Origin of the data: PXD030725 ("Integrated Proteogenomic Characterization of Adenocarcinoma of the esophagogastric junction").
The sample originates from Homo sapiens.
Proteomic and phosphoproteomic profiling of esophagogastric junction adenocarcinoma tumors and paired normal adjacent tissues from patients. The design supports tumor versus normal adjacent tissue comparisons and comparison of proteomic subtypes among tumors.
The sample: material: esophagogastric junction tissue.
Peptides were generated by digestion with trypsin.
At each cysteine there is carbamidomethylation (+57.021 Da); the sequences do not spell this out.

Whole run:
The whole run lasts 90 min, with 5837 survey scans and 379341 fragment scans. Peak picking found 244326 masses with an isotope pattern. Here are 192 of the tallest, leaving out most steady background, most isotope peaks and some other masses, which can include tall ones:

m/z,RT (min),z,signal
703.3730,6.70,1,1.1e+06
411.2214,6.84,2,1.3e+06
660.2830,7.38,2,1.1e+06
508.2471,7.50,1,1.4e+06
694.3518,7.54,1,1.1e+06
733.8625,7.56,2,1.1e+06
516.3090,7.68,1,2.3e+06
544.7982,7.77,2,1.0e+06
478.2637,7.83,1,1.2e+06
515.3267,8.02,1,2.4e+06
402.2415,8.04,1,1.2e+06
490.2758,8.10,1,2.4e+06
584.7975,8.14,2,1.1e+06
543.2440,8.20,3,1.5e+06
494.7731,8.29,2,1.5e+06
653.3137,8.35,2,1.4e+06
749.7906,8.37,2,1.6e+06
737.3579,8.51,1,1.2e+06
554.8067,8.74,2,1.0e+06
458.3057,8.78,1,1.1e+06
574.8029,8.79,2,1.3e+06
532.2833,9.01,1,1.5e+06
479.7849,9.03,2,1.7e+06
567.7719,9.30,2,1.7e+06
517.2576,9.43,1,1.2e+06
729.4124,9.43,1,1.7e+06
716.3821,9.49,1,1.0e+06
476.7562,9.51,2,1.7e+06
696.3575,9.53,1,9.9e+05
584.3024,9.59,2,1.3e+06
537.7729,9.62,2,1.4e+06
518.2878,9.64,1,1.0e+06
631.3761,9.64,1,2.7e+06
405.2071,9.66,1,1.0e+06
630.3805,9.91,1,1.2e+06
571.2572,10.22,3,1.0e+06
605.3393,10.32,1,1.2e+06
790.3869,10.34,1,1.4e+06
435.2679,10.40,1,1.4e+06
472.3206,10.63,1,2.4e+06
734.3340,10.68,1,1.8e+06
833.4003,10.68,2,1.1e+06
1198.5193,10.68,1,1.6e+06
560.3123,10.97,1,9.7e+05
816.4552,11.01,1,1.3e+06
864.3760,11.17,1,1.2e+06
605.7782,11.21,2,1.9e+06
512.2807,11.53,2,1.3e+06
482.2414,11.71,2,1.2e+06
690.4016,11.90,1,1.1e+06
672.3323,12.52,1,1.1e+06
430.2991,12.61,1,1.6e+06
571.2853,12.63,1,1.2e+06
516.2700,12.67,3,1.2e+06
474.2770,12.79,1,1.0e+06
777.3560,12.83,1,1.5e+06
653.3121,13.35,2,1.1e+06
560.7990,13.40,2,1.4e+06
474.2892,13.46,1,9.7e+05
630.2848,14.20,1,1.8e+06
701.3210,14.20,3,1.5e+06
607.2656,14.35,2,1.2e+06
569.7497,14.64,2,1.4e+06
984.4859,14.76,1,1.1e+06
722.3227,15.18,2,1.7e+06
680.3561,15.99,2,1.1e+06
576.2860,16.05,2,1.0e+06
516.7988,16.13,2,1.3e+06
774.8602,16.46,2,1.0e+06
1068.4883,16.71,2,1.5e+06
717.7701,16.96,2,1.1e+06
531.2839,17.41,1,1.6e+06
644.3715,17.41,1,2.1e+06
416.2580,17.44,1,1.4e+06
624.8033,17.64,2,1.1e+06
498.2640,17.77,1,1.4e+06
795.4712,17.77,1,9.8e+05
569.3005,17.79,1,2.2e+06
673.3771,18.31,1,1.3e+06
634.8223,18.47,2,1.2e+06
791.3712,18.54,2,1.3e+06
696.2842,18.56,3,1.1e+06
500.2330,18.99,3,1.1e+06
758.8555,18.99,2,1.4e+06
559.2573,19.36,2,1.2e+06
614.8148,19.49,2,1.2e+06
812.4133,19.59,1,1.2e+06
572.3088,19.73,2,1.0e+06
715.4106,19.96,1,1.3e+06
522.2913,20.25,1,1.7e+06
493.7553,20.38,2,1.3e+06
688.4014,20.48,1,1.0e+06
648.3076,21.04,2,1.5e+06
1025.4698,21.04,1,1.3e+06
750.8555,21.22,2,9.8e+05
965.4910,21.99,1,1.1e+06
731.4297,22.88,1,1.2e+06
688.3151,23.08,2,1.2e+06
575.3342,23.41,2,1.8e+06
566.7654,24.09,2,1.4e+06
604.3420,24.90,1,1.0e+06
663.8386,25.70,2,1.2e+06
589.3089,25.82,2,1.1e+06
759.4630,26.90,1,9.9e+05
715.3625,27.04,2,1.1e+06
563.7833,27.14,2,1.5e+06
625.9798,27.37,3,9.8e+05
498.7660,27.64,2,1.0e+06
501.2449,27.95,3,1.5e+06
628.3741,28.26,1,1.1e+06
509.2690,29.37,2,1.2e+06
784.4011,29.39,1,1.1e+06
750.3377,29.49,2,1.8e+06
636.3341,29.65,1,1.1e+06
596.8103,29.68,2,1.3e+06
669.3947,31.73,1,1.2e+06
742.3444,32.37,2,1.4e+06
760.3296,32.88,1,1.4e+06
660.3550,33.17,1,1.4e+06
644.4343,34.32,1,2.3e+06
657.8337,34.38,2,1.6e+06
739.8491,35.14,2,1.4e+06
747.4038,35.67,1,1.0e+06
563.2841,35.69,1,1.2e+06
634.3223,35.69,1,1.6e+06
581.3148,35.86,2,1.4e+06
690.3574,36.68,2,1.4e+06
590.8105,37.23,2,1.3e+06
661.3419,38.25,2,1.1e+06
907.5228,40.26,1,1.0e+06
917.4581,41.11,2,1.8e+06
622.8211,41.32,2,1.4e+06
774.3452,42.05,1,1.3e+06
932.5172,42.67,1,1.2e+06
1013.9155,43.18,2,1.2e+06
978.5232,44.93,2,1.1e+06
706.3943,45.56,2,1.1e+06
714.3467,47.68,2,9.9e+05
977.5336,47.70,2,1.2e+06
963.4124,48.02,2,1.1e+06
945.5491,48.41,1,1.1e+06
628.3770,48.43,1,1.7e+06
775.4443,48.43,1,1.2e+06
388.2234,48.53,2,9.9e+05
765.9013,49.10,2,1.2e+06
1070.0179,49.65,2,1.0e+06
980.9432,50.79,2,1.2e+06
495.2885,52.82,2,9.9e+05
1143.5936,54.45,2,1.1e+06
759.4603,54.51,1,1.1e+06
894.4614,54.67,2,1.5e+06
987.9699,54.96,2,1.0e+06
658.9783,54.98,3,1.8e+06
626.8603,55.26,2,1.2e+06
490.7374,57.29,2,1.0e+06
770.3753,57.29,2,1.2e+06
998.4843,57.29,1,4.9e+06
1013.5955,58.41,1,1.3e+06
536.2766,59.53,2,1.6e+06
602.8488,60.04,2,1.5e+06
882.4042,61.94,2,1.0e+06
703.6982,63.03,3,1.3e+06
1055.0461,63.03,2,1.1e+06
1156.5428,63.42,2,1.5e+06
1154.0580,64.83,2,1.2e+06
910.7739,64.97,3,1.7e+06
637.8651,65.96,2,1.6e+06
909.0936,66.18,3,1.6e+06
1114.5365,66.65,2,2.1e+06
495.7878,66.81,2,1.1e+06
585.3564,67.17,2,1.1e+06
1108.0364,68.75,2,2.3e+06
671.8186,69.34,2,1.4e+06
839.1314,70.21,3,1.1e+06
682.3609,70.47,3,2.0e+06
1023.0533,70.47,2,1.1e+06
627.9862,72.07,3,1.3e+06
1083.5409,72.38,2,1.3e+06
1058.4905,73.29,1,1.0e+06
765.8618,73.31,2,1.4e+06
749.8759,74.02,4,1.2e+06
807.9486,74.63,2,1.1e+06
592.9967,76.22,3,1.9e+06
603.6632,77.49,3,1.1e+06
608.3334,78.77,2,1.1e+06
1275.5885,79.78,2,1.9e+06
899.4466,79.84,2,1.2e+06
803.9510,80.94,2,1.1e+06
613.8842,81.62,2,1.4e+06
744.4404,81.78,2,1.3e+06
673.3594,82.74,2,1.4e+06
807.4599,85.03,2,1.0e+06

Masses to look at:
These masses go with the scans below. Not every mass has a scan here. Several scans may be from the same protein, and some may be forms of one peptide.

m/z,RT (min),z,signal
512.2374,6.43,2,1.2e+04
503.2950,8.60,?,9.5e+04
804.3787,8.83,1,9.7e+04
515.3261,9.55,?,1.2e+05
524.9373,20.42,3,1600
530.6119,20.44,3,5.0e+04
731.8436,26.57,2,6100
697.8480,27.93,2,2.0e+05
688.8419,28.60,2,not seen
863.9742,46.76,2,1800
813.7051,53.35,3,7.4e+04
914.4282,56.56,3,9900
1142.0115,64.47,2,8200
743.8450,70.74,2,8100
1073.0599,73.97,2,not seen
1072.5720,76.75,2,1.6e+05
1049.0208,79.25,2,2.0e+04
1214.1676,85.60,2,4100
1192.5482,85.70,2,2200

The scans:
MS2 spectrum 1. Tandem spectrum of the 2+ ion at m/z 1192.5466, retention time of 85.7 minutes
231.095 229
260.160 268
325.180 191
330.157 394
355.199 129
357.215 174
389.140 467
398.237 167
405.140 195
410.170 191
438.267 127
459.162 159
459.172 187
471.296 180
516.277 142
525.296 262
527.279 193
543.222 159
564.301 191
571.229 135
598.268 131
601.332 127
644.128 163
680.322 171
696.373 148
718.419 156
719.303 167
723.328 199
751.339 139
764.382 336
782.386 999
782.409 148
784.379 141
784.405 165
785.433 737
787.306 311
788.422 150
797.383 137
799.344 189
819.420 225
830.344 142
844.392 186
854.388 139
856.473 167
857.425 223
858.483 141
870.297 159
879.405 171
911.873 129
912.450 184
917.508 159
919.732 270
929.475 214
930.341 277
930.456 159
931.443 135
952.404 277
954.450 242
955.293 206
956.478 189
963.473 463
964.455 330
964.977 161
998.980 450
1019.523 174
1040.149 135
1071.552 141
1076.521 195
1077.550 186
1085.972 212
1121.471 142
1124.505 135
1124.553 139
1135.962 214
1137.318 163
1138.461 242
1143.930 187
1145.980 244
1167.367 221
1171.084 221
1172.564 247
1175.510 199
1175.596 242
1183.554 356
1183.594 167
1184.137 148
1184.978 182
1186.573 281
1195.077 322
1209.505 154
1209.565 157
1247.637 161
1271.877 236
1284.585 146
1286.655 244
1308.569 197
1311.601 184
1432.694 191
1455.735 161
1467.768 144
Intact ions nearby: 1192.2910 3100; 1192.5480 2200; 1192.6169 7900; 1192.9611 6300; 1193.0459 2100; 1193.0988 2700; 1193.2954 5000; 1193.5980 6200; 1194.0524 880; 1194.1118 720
Fragment assignments:
952.40: y8+
1138.46: y10+ +GE
1209.51: y11+ +A
1308.57: y12+ +V
963.47: y17++
998.98: y18++ +A
459.17: b4+
782.39: b7+ +PLL
929.48: b8+ +F
1076.52: b9+ +F
1175.60: b10+ +V
1432.69: b13+ +AGE
954.45: y17-H2O++
764.38: b7-H2O+
231.10: a2+
1183.55: prec-H2O++
471.30: internal-PLLF
Peptide matches: {"EEEAPLLFFVAGEDDMTDSLR": 0.90}
From: Nucleoredoxin (NXN, Q6DKJ4)

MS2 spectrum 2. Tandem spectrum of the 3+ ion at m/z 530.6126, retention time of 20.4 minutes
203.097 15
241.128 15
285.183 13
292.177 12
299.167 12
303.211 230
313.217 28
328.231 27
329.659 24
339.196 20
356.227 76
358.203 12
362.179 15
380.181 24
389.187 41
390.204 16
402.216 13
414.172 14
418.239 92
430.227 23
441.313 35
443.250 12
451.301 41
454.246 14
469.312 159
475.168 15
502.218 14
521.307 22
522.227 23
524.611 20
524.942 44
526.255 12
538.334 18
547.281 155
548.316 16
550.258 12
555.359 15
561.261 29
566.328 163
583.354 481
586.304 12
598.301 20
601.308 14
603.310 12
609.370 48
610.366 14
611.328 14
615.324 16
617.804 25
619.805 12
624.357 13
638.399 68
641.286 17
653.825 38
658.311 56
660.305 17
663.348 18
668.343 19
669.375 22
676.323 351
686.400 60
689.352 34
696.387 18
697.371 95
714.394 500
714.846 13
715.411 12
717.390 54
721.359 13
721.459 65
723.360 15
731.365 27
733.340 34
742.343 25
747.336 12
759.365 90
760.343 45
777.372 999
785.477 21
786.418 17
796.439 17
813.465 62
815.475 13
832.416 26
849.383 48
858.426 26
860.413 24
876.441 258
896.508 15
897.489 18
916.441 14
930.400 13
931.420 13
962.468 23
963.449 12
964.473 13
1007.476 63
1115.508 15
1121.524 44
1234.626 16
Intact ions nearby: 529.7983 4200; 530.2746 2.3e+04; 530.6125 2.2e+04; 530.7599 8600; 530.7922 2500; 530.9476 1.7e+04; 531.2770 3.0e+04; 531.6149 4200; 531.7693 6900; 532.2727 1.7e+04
Fragment assignments:
303.21: y2+ +KR
418.24: y3+ +D
547.28: y4+ +E
676.32: y5+ +E
777.37: y6+ +T
389.19: y6++
876.44: y7+ +V
1007.48: y8+ +M
1121.52: y9+ +N
561.26: y9++
617.80: y10++ +I
731.37: y13++ +GVA
356.23: b4+
469.31: b5+ +I
583.35: b6+ +N
292.18: b6++
714.39: b7+ +M
813.47: b8+ +V
658.31: y5-H2O+
329.66: y5-H2O++
759.37: y6-H2O+
760.34: y6-NH3+
380.18: y6-H2O++
858.43: y7-H2O+
339.20: b4-NH3+
451.30: b5-H2O+
566.33: b6-NH3+
696.39: b7-H2O+
697.37: b7-NH3+
796.44: b8-NH3+
896.51: b9-H2O+
897.49: b9-NH3+
328.23: a4+
441.31: a5+
555.36: a6+
686.40: a7+
524.61: prec-H2O+++
524.94: prec-NH3+++
299.17: internal-AIN
475.17: internal-TEED
Peptide matches: {"KGVAINMVTEEDKR": 0.99}
From: Eukaryotic initiation factor 4A-I (EIF4A1, P60842)

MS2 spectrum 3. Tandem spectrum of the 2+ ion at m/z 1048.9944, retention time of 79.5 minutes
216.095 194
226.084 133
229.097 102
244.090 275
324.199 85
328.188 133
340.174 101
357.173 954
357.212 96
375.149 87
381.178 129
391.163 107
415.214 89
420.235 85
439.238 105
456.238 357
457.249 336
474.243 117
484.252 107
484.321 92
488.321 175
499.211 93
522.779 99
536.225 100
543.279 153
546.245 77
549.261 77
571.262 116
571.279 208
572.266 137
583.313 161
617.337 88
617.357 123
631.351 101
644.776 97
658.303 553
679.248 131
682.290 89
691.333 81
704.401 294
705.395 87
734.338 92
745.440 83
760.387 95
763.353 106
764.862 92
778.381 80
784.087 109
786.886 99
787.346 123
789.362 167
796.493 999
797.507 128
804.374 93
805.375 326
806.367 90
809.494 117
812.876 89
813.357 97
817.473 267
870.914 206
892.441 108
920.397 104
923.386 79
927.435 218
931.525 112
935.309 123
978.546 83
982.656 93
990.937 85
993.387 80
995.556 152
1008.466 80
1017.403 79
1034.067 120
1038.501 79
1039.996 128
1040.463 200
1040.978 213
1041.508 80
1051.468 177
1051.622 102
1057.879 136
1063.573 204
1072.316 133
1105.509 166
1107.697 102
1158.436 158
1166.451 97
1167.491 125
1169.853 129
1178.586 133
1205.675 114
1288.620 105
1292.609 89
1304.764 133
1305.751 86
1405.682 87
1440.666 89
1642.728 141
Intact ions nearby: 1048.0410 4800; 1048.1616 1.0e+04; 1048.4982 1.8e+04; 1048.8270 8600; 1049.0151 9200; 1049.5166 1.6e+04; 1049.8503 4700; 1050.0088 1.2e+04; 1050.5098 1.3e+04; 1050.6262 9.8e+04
Fragment assignments:
488.32: y4+
617.36: y5+ +E
704.40: y6+ +S
817.47: y7+ +L
931.53: y8+ +N
1292.61: y11+ +DDM
870.91: y15++
927.44: y16++ +I
244.09: b2+ +NE
357.17: b3+ +I
456.24: b4+ +V
571.28: b5+ +D
658.30: b6+ +S
805.38: b7+ +F
920.40: b8+ +D
1166.45: b10+ +DM
522.78: y9-H2O++
812.88: y14-NH3++
226.08: b2-H2O+
787.35: b7-H2O+
1017.40: b9-H2O+
216.10: a2+
543.28: a5+
1040.00: prec-H2O++
1040.46: prec-NH3++
328.19: internal-IVD
415.21: internal-IVDS
Peptide matches: {"NEIVDSFDDMNLSESLLR": 0.99}
From: Eukaryotic initiation factor 4A-I (EIF4A1, P60842)

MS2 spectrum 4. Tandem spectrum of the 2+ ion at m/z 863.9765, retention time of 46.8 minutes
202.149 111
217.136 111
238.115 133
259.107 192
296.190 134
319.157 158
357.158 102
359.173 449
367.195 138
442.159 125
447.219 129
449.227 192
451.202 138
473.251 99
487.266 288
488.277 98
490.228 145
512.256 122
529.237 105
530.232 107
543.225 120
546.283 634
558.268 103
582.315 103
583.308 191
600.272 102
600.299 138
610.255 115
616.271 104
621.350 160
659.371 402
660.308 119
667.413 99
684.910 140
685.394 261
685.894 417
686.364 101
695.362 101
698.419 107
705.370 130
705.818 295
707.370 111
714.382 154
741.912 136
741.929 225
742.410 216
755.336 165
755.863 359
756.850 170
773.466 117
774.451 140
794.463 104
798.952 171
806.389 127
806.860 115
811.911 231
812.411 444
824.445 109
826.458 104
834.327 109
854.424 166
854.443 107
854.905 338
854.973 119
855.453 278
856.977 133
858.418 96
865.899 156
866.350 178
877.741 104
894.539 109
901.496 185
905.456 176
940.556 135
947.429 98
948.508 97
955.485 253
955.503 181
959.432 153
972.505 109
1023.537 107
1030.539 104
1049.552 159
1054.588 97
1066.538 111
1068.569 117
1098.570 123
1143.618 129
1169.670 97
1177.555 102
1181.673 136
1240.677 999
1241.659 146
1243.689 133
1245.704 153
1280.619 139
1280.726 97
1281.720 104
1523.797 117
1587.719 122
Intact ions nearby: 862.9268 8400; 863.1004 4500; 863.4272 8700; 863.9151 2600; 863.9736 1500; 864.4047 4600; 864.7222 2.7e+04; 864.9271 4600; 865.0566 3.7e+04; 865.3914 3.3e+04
Fragment assignments: none made
Peptide matches: no peptide assigned

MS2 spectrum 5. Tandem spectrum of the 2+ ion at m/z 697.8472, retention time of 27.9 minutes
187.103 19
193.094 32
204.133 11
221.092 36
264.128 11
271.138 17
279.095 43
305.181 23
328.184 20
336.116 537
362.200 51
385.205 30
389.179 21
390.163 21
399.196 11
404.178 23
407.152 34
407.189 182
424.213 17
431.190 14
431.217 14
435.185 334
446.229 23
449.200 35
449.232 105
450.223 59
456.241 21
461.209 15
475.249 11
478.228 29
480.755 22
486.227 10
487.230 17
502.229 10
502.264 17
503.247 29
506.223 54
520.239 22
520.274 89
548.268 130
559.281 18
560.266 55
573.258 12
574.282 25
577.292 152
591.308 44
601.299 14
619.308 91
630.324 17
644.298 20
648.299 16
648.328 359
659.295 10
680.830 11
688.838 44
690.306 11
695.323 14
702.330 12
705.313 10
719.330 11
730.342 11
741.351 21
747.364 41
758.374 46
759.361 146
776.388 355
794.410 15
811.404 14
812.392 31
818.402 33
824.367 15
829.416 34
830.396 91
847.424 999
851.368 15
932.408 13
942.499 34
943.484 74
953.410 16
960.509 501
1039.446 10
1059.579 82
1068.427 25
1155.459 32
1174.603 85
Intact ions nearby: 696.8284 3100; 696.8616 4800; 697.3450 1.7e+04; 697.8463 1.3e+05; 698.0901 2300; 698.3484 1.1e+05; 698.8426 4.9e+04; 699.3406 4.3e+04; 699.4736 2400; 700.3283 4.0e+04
Fragment assignments:
204.13: y2+ +GK
305.18: y3+ +T
362.20: y4+ +G
449.23: y5+ +S
577.29: y6+ +Q
648.33: y7+ +A
776.39: y8+ +Q
847.42: y9+ +A
424.21: y9++
960.51: y10+ +I
480.76: y10++
1059.58: y11+ +V
1174.60: y12+ +D
221.09: b2+ +GY
336.12: b3+ +D
435.19: b4+ +V
548.27: b5+ +I
619.31: b6+ +A
747.36: b7+ +Q
818.40: b8+ +A
431.22: y5-H2O+
559.28: y6-H2O+
560.27: y6-NH3+
630.32: y7-H2O+
758.37: y8-H2O+
759.36: y8-NH3+
829.42: y9-H2O+
830.40: y9-NH3+
942.50: y10-H2O+
943.48: y10-NH3+
601.30: b6-H2O+
730.34: b7-NH3+
193.09: a2+
407.19: a4+
520.27: a5+
591.31: a6+
688.84: prec-H2O++
271.14: internal-AQA
279.10: internal-YD
328.18: internal-DVI
399.20: internal-AQAQ
Peptide matches: {"GYDVIAQAQSGTGK": 0.99}
From: Eukaryotic initiation factor 4A-I (EIF4A1, P60842) (or a close relative)

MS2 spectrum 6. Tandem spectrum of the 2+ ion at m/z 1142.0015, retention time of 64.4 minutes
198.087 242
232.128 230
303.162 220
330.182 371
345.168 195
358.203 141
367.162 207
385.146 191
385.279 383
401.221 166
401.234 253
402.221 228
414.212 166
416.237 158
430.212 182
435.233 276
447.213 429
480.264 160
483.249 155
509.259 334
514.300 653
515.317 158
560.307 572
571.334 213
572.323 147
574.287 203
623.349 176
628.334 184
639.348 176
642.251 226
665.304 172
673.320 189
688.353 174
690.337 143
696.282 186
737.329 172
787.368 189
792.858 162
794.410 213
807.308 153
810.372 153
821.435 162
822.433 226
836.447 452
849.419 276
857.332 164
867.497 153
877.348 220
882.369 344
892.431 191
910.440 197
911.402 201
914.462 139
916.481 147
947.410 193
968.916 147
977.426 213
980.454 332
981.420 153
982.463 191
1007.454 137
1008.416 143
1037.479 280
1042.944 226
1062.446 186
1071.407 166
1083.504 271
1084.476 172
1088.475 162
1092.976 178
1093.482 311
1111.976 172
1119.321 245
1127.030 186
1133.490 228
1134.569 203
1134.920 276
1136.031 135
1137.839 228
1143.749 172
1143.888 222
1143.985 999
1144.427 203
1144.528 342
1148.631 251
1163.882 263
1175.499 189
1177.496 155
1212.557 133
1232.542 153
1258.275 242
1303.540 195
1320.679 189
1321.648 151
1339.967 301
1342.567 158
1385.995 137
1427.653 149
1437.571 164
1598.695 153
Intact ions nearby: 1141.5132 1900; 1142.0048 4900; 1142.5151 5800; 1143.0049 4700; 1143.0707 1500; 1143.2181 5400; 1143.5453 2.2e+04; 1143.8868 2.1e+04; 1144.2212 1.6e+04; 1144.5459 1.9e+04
Fragment assignments:
232.13: y2+ +NV
447.21: y5+ +GGT
560.31: y6+ +I
1088.48: y10+
1175.50: y11+ +S
1303.54: y13+ +GA
977.43: y19++
1042.94: y20++ +M
330.18: b3+ +VVM
401.22: b4+ +A
514.30: b5+ +L
571.33: b6+ +G
849.42: b8+ +DY
980.45: b9+ +M
1037.48: b10+ +G
947.41: b18++
911.40: y9-NH3+
968.92: y19-NH3++
1133.49: prec-NH3++
Peptide matches: {"VVMALGDYMGASCHACIGGTNV": 0.99}
From: Eukaryotic initiation factor 4A-I (EIF4A1, P60842)

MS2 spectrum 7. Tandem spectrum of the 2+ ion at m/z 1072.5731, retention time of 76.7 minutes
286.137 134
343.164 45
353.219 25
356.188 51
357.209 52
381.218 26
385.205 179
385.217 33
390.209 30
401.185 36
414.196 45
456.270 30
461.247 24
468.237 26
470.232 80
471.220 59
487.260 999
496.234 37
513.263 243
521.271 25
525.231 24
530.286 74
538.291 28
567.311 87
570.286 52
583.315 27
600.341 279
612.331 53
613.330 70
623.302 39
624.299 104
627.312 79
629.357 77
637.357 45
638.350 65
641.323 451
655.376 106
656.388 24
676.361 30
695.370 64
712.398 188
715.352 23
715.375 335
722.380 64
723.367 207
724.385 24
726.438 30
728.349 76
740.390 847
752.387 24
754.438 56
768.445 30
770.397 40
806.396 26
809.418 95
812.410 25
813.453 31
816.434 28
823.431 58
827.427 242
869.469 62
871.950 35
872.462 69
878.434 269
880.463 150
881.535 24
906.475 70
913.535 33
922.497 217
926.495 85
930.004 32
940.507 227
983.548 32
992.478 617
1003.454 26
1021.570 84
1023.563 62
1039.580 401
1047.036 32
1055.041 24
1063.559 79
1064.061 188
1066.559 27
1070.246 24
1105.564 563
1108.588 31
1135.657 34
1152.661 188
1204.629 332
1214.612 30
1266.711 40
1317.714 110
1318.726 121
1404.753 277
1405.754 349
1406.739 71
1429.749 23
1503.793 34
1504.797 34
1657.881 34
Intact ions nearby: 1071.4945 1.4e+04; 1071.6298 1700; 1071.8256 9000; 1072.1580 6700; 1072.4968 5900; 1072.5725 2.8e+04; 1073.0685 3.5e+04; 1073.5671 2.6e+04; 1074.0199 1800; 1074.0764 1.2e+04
Fragment assignments:
390.21: y3+ +TNR
487.26: y4+ +P
600.34: y5+ +L
715.38: y6+ +D
878.43: y7+ +Y
992.48: y8+ +N
1105.56: y9+ +I
1204.63: y10+ +V
1317.71: y11+ +L
1404.75: y12+ +S
1503.79: y13+ +V
816.43: y14++ +Q
880.46: y15++ +Q
930.00: y16++ +V
286.14: b3+ +GID
385.21: b4+ +V
513.26: b5+ +Q
641.32: b6+ +Q
740.39: b7+ +V
827.43: b8+ +S
940.51: b9+ +L
1039.58: b10+ +V
1152.66: b11+ +I
1266.71: b12+ +N
1429.75: b13+ +Y
1657.88: b15+ +DL
470.23: y4-NH3+
583.32: y5-NH3+
871.95: y15-NH3++
496.23: b5-NH3+
624.30: b6-NH3+
722.38: b7-H2O+
723.37: b7-NH3+
809.42: b8-H2O+
922.50: b9-H2O+
1021.57: b10-H2O+
1135.66: b11-NH3+
613.33: a6+
712.40: a7+
1063.56: prec-H2O++
1064.06: prec-NH3++
471.22: internal-DVQQ
1318.73: y11+ 13C
1405.75: y12+ 13C
1504.80: y13+ 13C
Peptide matches: {"GIDVQQVSLVINYDLPTNR": 0.99}
From: Eukaryotic initiation factor 4A-I (EIF4A1, P60842) (or a close relative)

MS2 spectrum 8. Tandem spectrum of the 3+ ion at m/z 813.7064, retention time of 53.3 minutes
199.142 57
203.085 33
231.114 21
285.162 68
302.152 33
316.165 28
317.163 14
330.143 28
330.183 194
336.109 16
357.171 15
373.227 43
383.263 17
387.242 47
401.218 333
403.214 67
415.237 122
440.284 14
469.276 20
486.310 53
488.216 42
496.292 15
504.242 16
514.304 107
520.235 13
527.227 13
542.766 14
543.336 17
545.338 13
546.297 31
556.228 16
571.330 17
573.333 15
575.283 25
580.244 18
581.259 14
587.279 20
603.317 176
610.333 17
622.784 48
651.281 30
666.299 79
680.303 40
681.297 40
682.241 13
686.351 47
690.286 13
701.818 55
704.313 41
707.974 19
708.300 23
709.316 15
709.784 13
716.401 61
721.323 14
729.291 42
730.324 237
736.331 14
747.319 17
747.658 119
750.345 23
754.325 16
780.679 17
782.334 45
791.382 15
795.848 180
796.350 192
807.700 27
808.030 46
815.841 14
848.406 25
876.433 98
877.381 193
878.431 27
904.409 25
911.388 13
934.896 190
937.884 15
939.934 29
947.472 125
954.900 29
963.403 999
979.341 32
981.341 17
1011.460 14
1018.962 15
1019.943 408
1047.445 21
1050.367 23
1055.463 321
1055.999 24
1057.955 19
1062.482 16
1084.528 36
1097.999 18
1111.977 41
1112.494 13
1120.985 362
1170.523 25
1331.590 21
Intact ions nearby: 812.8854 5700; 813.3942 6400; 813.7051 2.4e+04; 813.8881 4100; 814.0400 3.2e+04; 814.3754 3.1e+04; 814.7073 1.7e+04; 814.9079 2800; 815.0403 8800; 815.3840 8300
Compared with scan 6, this peptide measures about 156.11 Da heavier. The peaks in common include scan 6's b3+, b4+, b5+ and b6+. Moved by the same mass, divided by the ion's charge: that scan's y5+ to 603.32 (y6+ here), y6+ to 716.40 (y7+ here), y11+ to 1331.59 (y12+ here), y19++ to 1055.46 (y20++ here), y20++ to 1120.99 (y21++ here).
Fragment assignments:
546.30: y5+
603.32: y6+ +G
716.40: y7+ +I
876.43: y8+ +C
947.47: y9+ +A
1084.53: y10+ +H
542.77: y10++
622.78: y11++ +C
1331.59: y12+ +S
666.30: y12++
701.82: y13++ +A
730.32: y14++ +G
795.85: y15++ +M
877.38: y16++ +Y
934.90: y17++ +D
963.40: y18++ +G
1019.94: y19++ +L
1055.46: y20++ +A
1120.99: y21++ +M
747.66: y21+++
1170.52: y22++ +V
780.68: y22+++
199.14: b2+ +VV
330.18: b3+ +M
401.22: b4+ +A
514.30: b5+ +L
571.33: b6+ +G
686.35: b7+ +D
782.33: b15++
721.32: y14-H2O++
954.90: y18-NH3++
1111.98: y21-H2O++
496.29: b5-H2O+
373.23: a4+
486.31: a5+
807.70: prec-H2O+++
808.03: prec-NH3+++
203.09: internal-MA
231.11: internal-VM
302.15: internal-VMA
316.17: internal-MAL
415.24: internal-VMAL
796.35: y15++ 13C
Peptide matches: {"VVMALGDYMGASCHACIGGTNVR": 0.99}
From: Eukaryotic initiation factor 4A-I (EIF4A1, P60842)

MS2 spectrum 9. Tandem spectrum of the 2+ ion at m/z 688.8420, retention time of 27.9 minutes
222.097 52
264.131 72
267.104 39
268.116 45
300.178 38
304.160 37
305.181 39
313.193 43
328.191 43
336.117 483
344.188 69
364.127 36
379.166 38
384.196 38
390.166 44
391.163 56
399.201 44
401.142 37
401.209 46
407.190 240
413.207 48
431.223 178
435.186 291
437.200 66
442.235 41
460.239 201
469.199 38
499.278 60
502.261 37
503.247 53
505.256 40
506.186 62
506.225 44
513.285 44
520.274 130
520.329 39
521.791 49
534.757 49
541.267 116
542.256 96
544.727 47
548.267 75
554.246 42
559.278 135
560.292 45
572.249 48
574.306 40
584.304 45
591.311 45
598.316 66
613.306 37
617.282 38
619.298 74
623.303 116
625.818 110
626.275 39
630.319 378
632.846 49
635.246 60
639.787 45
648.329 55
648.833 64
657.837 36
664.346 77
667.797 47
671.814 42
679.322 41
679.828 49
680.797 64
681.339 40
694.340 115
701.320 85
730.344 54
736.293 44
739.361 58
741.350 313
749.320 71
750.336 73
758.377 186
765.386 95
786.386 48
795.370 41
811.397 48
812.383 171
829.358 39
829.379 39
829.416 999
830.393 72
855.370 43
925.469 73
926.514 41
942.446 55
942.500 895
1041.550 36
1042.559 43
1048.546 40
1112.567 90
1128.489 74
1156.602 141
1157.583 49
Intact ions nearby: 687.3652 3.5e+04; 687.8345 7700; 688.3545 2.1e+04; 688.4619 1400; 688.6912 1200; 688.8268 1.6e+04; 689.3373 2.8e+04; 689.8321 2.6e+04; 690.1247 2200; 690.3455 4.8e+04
Fragment assignments: none made
Peptide matches: unassigned

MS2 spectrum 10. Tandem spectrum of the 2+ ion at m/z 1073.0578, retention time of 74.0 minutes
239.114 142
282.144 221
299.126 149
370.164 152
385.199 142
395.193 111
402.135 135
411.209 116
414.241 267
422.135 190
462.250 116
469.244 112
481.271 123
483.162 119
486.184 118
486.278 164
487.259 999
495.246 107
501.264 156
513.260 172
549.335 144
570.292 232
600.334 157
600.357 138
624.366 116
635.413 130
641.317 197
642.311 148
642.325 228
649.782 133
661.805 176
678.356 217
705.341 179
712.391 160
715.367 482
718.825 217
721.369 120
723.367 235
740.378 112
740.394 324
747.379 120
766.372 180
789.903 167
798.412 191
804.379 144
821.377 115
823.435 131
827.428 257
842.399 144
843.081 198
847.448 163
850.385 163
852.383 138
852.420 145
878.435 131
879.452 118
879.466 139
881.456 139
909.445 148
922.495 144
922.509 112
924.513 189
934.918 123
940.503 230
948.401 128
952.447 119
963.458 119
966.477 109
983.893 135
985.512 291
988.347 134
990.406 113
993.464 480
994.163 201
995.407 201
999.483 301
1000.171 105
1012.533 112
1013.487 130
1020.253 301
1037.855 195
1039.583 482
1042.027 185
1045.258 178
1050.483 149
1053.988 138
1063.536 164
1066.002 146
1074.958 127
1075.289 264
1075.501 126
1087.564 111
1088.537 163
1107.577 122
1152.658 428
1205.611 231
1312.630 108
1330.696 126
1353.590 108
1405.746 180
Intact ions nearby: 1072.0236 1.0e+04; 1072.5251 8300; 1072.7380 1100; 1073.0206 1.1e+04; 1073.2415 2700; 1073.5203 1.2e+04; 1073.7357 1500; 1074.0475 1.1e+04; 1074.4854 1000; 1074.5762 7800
Against scan 7, this peptide measures about 0.97 Da heavier. The peaks in common include that scan's b7+, b8+, b9+, b10+, b11+, y4+, y6+ and y7+. Shifted by that mass: scan 7's y8+ to 993.46, y10+ to 1205.61, y12+ to 1405.75.
Fragment assignments:
487.26: y4+
600.36: y5+ +L
715.37: y6+ +D
878.44: y7+ +Y
993.46: y8+ +N(deam)
1205.61: y10+ +VI
1405.75: y12+ +SL
513.26: b5+
641.32: b6+ +Q
740.39: b7+ +V
827.43: b8+ +S
940.50: b9+ +L
1039.58: b10+ +V
1152.66: b11+ +I
469.24: y4-H2O+
1088.54: y9-H2O+
723.37: b7-NH3+
922.50: b9-H2O+
Peptide matches: {"GIDVQQVSLVIN(deam)YDLPTNR": 0.99}
From: Eukaryotic initiation factor 4A-I (EIF4A1, P60842) (or a close relative)

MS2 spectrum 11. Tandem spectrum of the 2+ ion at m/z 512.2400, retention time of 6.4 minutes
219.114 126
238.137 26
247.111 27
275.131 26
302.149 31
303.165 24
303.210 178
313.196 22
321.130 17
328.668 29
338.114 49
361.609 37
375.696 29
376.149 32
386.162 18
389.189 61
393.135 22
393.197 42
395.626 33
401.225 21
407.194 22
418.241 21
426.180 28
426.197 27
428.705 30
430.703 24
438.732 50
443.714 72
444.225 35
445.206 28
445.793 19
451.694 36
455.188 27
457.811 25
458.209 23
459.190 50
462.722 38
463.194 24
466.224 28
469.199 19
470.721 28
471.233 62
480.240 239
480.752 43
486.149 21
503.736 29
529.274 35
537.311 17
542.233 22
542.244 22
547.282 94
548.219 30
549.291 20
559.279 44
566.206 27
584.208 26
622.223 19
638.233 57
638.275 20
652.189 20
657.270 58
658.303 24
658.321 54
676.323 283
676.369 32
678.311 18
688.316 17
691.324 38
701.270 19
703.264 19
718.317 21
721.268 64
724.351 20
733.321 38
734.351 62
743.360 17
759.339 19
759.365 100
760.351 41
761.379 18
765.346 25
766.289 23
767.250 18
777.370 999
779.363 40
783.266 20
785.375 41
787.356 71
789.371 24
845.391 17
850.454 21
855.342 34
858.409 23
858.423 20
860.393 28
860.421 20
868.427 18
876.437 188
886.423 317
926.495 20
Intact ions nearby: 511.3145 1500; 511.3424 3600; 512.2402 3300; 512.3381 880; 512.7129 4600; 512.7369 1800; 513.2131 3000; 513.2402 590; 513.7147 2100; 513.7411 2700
Compared with scan 2, this peptide measures about 566.35 Da lighter. Recurring here: that scan's y2+, y3+, y4+, y5+, y6+, y6++ and y7+. Moved by the same mass: scan 2's b8+ to 247.11 (b2+ here).
Fragment assignments:
303.21: y2+ +KR
418.24: y3+ +D
547.28: y4+ +E
676.32: y5+ +E
777.37: y6+ +T
389.19: y6++
876.44: y7+ +V
247.11: b2+ +M(ox)V
721.27: b6+
529.27: y4-H2O+
658.32: y5-H2O+
759.37: y6-H2O+
760.35: y6-NH3+
858.42: y7-H2O+
459.19: b4-H2O+
542.24: b5-CH4SO+
657.27: b6-CH4SO+
703.26: b6-H2O+
219.11: a2+
480.24: prec-CH4SO++
Peptide matches: {"M(ox)VTEEDKR": 0.99}
From: Eukaryotic initiation factor 4A-I (EIF4A1, P60842)

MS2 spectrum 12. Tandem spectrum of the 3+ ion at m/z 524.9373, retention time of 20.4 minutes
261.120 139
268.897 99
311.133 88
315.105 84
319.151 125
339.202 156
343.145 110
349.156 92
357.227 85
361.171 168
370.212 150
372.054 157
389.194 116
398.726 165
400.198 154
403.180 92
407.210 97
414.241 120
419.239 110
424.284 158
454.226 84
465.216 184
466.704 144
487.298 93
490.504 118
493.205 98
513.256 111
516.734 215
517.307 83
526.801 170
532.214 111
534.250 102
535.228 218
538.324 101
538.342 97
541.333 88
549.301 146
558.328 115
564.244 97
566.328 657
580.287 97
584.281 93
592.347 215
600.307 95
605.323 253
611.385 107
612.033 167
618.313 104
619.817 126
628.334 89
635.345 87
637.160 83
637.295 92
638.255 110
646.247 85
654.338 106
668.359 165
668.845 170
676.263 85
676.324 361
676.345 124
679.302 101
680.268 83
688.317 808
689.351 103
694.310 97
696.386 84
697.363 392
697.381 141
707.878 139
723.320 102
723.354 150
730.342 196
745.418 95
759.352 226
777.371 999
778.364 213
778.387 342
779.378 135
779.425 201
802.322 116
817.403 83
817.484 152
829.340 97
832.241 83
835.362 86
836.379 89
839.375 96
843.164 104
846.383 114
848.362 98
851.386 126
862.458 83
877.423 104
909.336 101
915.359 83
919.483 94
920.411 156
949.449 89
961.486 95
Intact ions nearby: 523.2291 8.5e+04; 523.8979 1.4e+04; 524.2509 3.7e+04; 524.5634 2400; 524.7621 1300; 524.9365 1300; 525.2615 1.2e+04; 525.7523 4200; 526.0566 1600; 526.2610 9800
Fragment assignments: none made
Peptide matches: unassigned

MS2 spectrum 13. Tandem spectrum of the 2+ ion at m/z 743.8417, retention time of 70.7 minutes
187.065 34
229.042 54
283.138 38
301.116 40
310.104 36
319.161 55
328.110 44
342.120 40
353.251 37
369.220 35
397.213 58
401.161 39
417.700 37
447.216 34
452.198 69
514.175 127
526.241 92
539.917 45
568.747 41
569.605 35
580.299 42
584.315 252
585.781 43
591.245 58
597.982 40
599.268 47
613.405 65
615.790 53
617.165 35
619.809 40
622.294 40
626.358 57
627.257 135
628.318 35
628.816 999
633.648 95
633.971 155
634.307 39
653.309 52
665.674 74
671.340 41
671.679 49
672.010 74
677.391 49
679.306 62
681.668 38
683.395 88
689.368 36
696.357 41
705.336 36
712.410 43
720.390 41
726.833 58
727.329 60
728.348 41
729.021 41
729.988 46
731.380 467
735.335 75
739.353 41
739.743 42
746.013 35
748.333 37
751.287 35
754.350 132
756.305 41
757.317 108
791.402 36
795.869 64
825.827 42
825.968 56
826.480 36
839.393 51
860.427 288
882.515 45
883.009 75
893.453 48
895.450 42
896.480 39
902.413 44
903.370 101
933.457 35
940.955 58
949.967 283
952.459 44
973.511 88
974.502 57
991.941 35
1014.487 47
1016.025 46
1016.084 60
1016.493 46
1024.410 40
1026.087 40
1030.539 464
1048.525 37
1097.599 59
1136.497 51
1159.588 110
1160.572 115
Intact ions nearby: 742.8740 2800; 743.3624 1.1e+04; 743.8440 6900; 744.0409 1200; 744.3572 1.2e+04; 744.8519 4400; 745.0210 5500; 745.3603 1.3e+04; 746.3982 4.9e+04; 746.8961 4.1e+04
Fragment assignments:
584.32: y5+
731.38: y6+ +F
860.43: y7+ +E
973.51: y8+ +L
1030.54: y9+ +G
1159.59: y10+ +E
580.30: y10++
628.82: y11++ +P
328.11: b3+ +DDP
514.18: b5+ +EG
627.26: b6+ +L
756.31: b7+ +E
903.37: b8+ +F
619.81: y11-H2O++
310.10: b3-H2O+
599.27: a6+
735.34: prec-NH3++
Peptide matches: {"DDPEGLEFPWGPK": 0.99}
From: Nucleoredoxin (NXN, Q6DKJ4)

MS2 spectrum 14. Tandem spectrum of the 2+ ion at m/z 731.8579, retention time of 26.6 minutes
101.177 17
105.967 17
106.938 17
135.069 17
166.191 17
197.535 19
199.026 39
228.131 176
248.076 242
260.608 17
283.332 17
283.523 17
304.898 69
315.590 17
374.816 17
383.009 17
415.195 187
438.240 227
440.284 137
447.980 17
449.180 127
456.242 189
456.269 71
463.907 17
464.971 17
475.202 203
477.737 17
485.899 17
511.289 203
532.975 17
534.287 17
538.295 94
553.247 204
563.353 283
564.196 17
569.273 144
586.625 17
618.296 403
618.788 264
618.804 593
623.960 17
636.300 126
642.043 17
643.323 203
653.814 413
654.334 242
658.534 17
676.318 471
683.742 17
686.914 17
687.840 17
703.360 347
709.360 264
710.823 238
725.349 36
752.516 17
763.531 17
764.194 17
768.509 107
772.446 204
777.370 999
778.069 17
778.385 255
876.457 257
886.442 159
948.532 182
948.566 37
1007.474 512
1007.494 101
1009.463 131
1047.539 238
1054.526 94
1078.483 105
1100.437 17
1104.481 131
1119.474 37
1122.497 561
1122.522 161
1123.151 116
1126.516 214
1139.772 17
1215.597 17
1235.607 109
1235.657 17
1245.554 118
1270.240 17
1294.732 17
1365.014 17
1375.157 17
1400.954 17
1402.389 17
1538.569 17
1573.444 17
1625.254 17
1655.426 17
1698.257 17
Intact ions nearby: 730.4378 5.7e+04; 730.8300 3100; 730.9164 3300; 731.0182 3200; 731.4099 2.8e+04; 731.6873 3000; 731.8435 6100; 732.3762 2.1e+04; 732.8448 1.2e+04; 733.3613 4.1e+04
Relative to scan 2, the neutral mass is about 127.11 Da lighter. The peaks in common include that scan's y5+, y6+, y7+ and y8+. Moved by the same mass: scan 2's b6+ to 456.24 (b5+ here).
Fragment assignments:
676.32: y5+
777.37: y6+ +T
876.46: y7+ +V
1007.47: y8+ +M
1122.50: y9+ +N(deam)
1235.61: y10+ +I
618.30: y10++
653.81: y11++ +A
703.36: y12++ +V
228.13: b3+ +GVA
456.24: b5+ +IN(deam)
1104.48: y9-H2O+
553.25: y9-NH3++
438.24: b5-H2O+
569.27: b6-H2O+
636.30: b12-NH3++
618.80: y10++ 13C
Peptide matches: {"GVAIN(deam)MVTEEDKR": 0.99}
From: Eukaryotic initiation factor 4A-I (EIF4A1, P60842)

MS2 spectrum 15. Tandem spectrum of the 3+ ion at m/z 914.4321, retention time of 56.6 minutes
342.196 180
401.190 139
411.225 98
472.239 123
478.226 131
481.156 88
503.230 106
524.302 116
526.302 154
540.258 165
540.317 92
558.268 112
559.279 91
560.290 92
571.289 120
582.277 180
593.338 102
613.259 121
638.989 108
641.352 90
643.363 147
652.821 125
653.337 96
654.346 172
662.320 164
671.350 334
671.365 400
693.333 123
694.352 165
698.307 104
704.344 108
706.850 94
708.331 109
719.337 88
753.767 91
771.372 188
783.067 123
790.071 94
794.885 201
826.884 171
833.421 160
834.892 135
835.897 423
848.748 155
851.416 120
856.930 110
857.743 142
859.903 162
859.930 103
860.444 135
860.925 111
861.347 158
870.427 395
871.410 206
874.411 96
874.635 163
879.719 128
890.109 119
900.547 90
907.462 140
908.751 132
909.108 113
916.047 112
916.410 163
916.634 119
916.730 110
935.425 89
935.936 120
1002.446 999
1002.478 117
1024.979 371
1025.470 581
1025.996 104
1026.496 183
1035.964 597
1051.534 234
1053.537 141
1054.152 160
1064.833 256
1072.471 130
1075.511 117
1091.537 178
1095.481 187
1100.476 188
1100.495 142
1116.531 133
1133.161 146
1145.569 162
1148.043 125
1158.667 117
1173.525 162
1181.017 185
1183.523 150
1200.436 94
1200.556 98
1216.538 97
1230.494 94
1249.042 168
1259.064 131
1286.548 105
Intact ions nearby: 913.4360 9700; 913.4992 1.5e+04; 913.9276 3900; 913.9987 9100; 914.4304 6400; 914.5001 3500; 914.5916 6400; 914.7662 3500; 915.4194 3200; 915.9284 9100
Fragment assignments:
662.32: y6+
1002.45: y9+ +PEN
558.27: y10++ +I
834.89: y16++
1035.96: y20++
1100.50: y21++ +E
1200.56: y23++ +SL
342.20: b3+ +LLD
671.37: b6+ +SLE
1148.04: y22-H2O++
1249.04: y24-H2O++
411.23: b4-H2O+
524.30: b5-H2O+
653.34: b6-H2O+
643.36: a6+
908.75: prec-NH3+++
Peptide matches: {"LLDSLEPPGEPGPSTNIPENDTVDGR with a sodium ion in place of a proton (+21.982 Da) (unlocalised)": 0.40}
From: Protein TFG (TFG, Q92734), if the peptide is right

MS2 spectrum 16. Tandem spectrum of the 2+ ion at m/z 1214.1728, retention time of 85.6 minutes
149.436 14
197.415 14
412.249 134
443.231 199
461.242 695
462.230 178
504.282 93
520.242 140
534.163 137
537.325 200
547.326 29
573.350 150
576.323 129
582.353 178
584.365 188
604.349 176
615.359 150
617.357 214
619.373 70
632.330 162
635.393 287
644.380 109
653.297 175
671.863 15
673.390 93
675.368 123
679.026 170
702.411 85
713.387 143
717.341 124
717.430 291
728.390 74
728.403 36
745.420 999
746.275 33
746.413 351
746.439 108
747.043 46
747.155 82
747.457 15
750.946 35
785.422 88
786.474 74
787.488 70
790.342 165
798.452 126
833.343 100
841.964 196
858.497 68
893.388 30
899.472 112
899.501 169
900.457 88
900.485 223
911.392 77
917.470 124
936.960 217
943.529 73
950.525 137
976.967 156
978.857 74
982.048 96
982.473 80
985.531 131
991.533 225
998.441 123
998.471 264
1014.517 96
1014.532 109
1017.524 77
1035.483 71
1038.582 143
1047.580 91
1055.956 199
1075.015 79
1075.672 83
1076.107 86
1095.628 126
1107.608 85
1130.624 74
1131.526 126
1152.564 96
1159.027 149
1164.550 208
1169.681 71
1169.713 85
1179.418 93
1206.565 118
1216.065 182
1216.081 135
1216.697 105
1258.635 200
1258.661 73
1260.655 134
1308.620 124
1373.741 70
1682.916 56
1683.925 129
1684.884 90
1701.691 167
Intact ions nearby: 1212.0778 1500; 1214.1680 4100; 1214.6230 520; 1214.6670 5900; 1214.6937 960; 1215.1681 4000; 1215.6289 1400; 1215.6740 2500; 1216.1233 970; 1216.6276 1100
Fragment assignments:
617.36: y5+
899.50: y8+ +PQG
1014.52: y9+ +D
1258.64: y11+ +ML
1682.92: y15+
841.96: y15++
1047.58: y19++
1076.11: y20++ +G
632.33: b6+
745.42: b7+ +I
943.53: b9+ +PT
1169.68: b11+ +LI
785.42: y7-NH3+
982.05: y18-H2O++
728.40: b7-NH3+
1038.58: b10-H2O+
717.43: a7+
462.23: internal-YGIQ
Peptide matches: {"LYGIQGIPTLIMLDPQGEVITR": 0.90}
From: Nucleoredoxin (NXN, Q6DKJ4)

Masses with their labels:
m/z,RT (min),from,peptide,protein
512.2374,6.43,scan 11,M(ox)VTEEDKR,EIF4A1
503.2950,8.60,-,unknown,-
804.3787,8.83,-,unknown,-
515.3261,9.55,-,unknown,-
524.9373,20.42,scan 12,unknown,-
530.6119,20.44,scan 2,KGVAINMVTEEDKR,EIF4A1
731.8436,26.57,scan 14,GVAIN(deam)MVTEEDKR,EIF4A1
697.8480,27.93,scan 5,GYDVIAQAQSGTGK,EIF4A1 (or a close relative)
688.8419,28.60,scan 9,unknown,-
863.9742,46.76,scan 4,unknown,-
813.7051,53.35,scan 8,VVMALGDYMGASCHACIGGTNVR,EIF4A1
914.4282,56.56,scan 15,"LLDSLEPPGEPGPSTNIPENDTVDGR, carrying a sodium ion in place of a proton (+21.982 Da) at an undetermined site (only a guess)","TFG, if the peptide is right"
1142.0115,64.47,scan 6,VVMALGDYMGASCHACIGGTNV,EIF4A1
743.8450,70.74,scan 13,DDPEGLEFPWGPK,NXN
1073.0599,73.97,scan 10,GIDVQQVSLVIN(deam)YDLPTNR,EIF4A1 (or a close relative)
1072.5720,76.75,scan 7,GIDVQQVSLVINYDLPTNR,EIF4A1 (or a close relative)
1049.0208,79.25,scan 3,NEIVDSFDDMNLSESLLR,EIF4A1
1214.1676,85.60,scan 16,LYGIQGIPTLIMLDPQGEVITR,NXN
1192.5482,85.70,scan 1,EEEAPLLFFVAGEDDMTDSLR,NXN

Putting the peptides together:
- Scans 1, 13 and 16: 3 peptides of Nucleoredoxin (NXN, Q6DKJ4). These scans cover residues 156-168, 269-290 and 363-383 of its 435 residues.
- Scans 2, 3, 5, 6, 7, 8, 10, 11 and 14: 8 peptides of Eukaryotic initiation factor 4A-I (EIF4A1, P60842). These scans cover residues 28-45, 69-82, 119-141, 335-353 and 369-382 of its 406 residues. 2 of the peptides could also come from a close relative.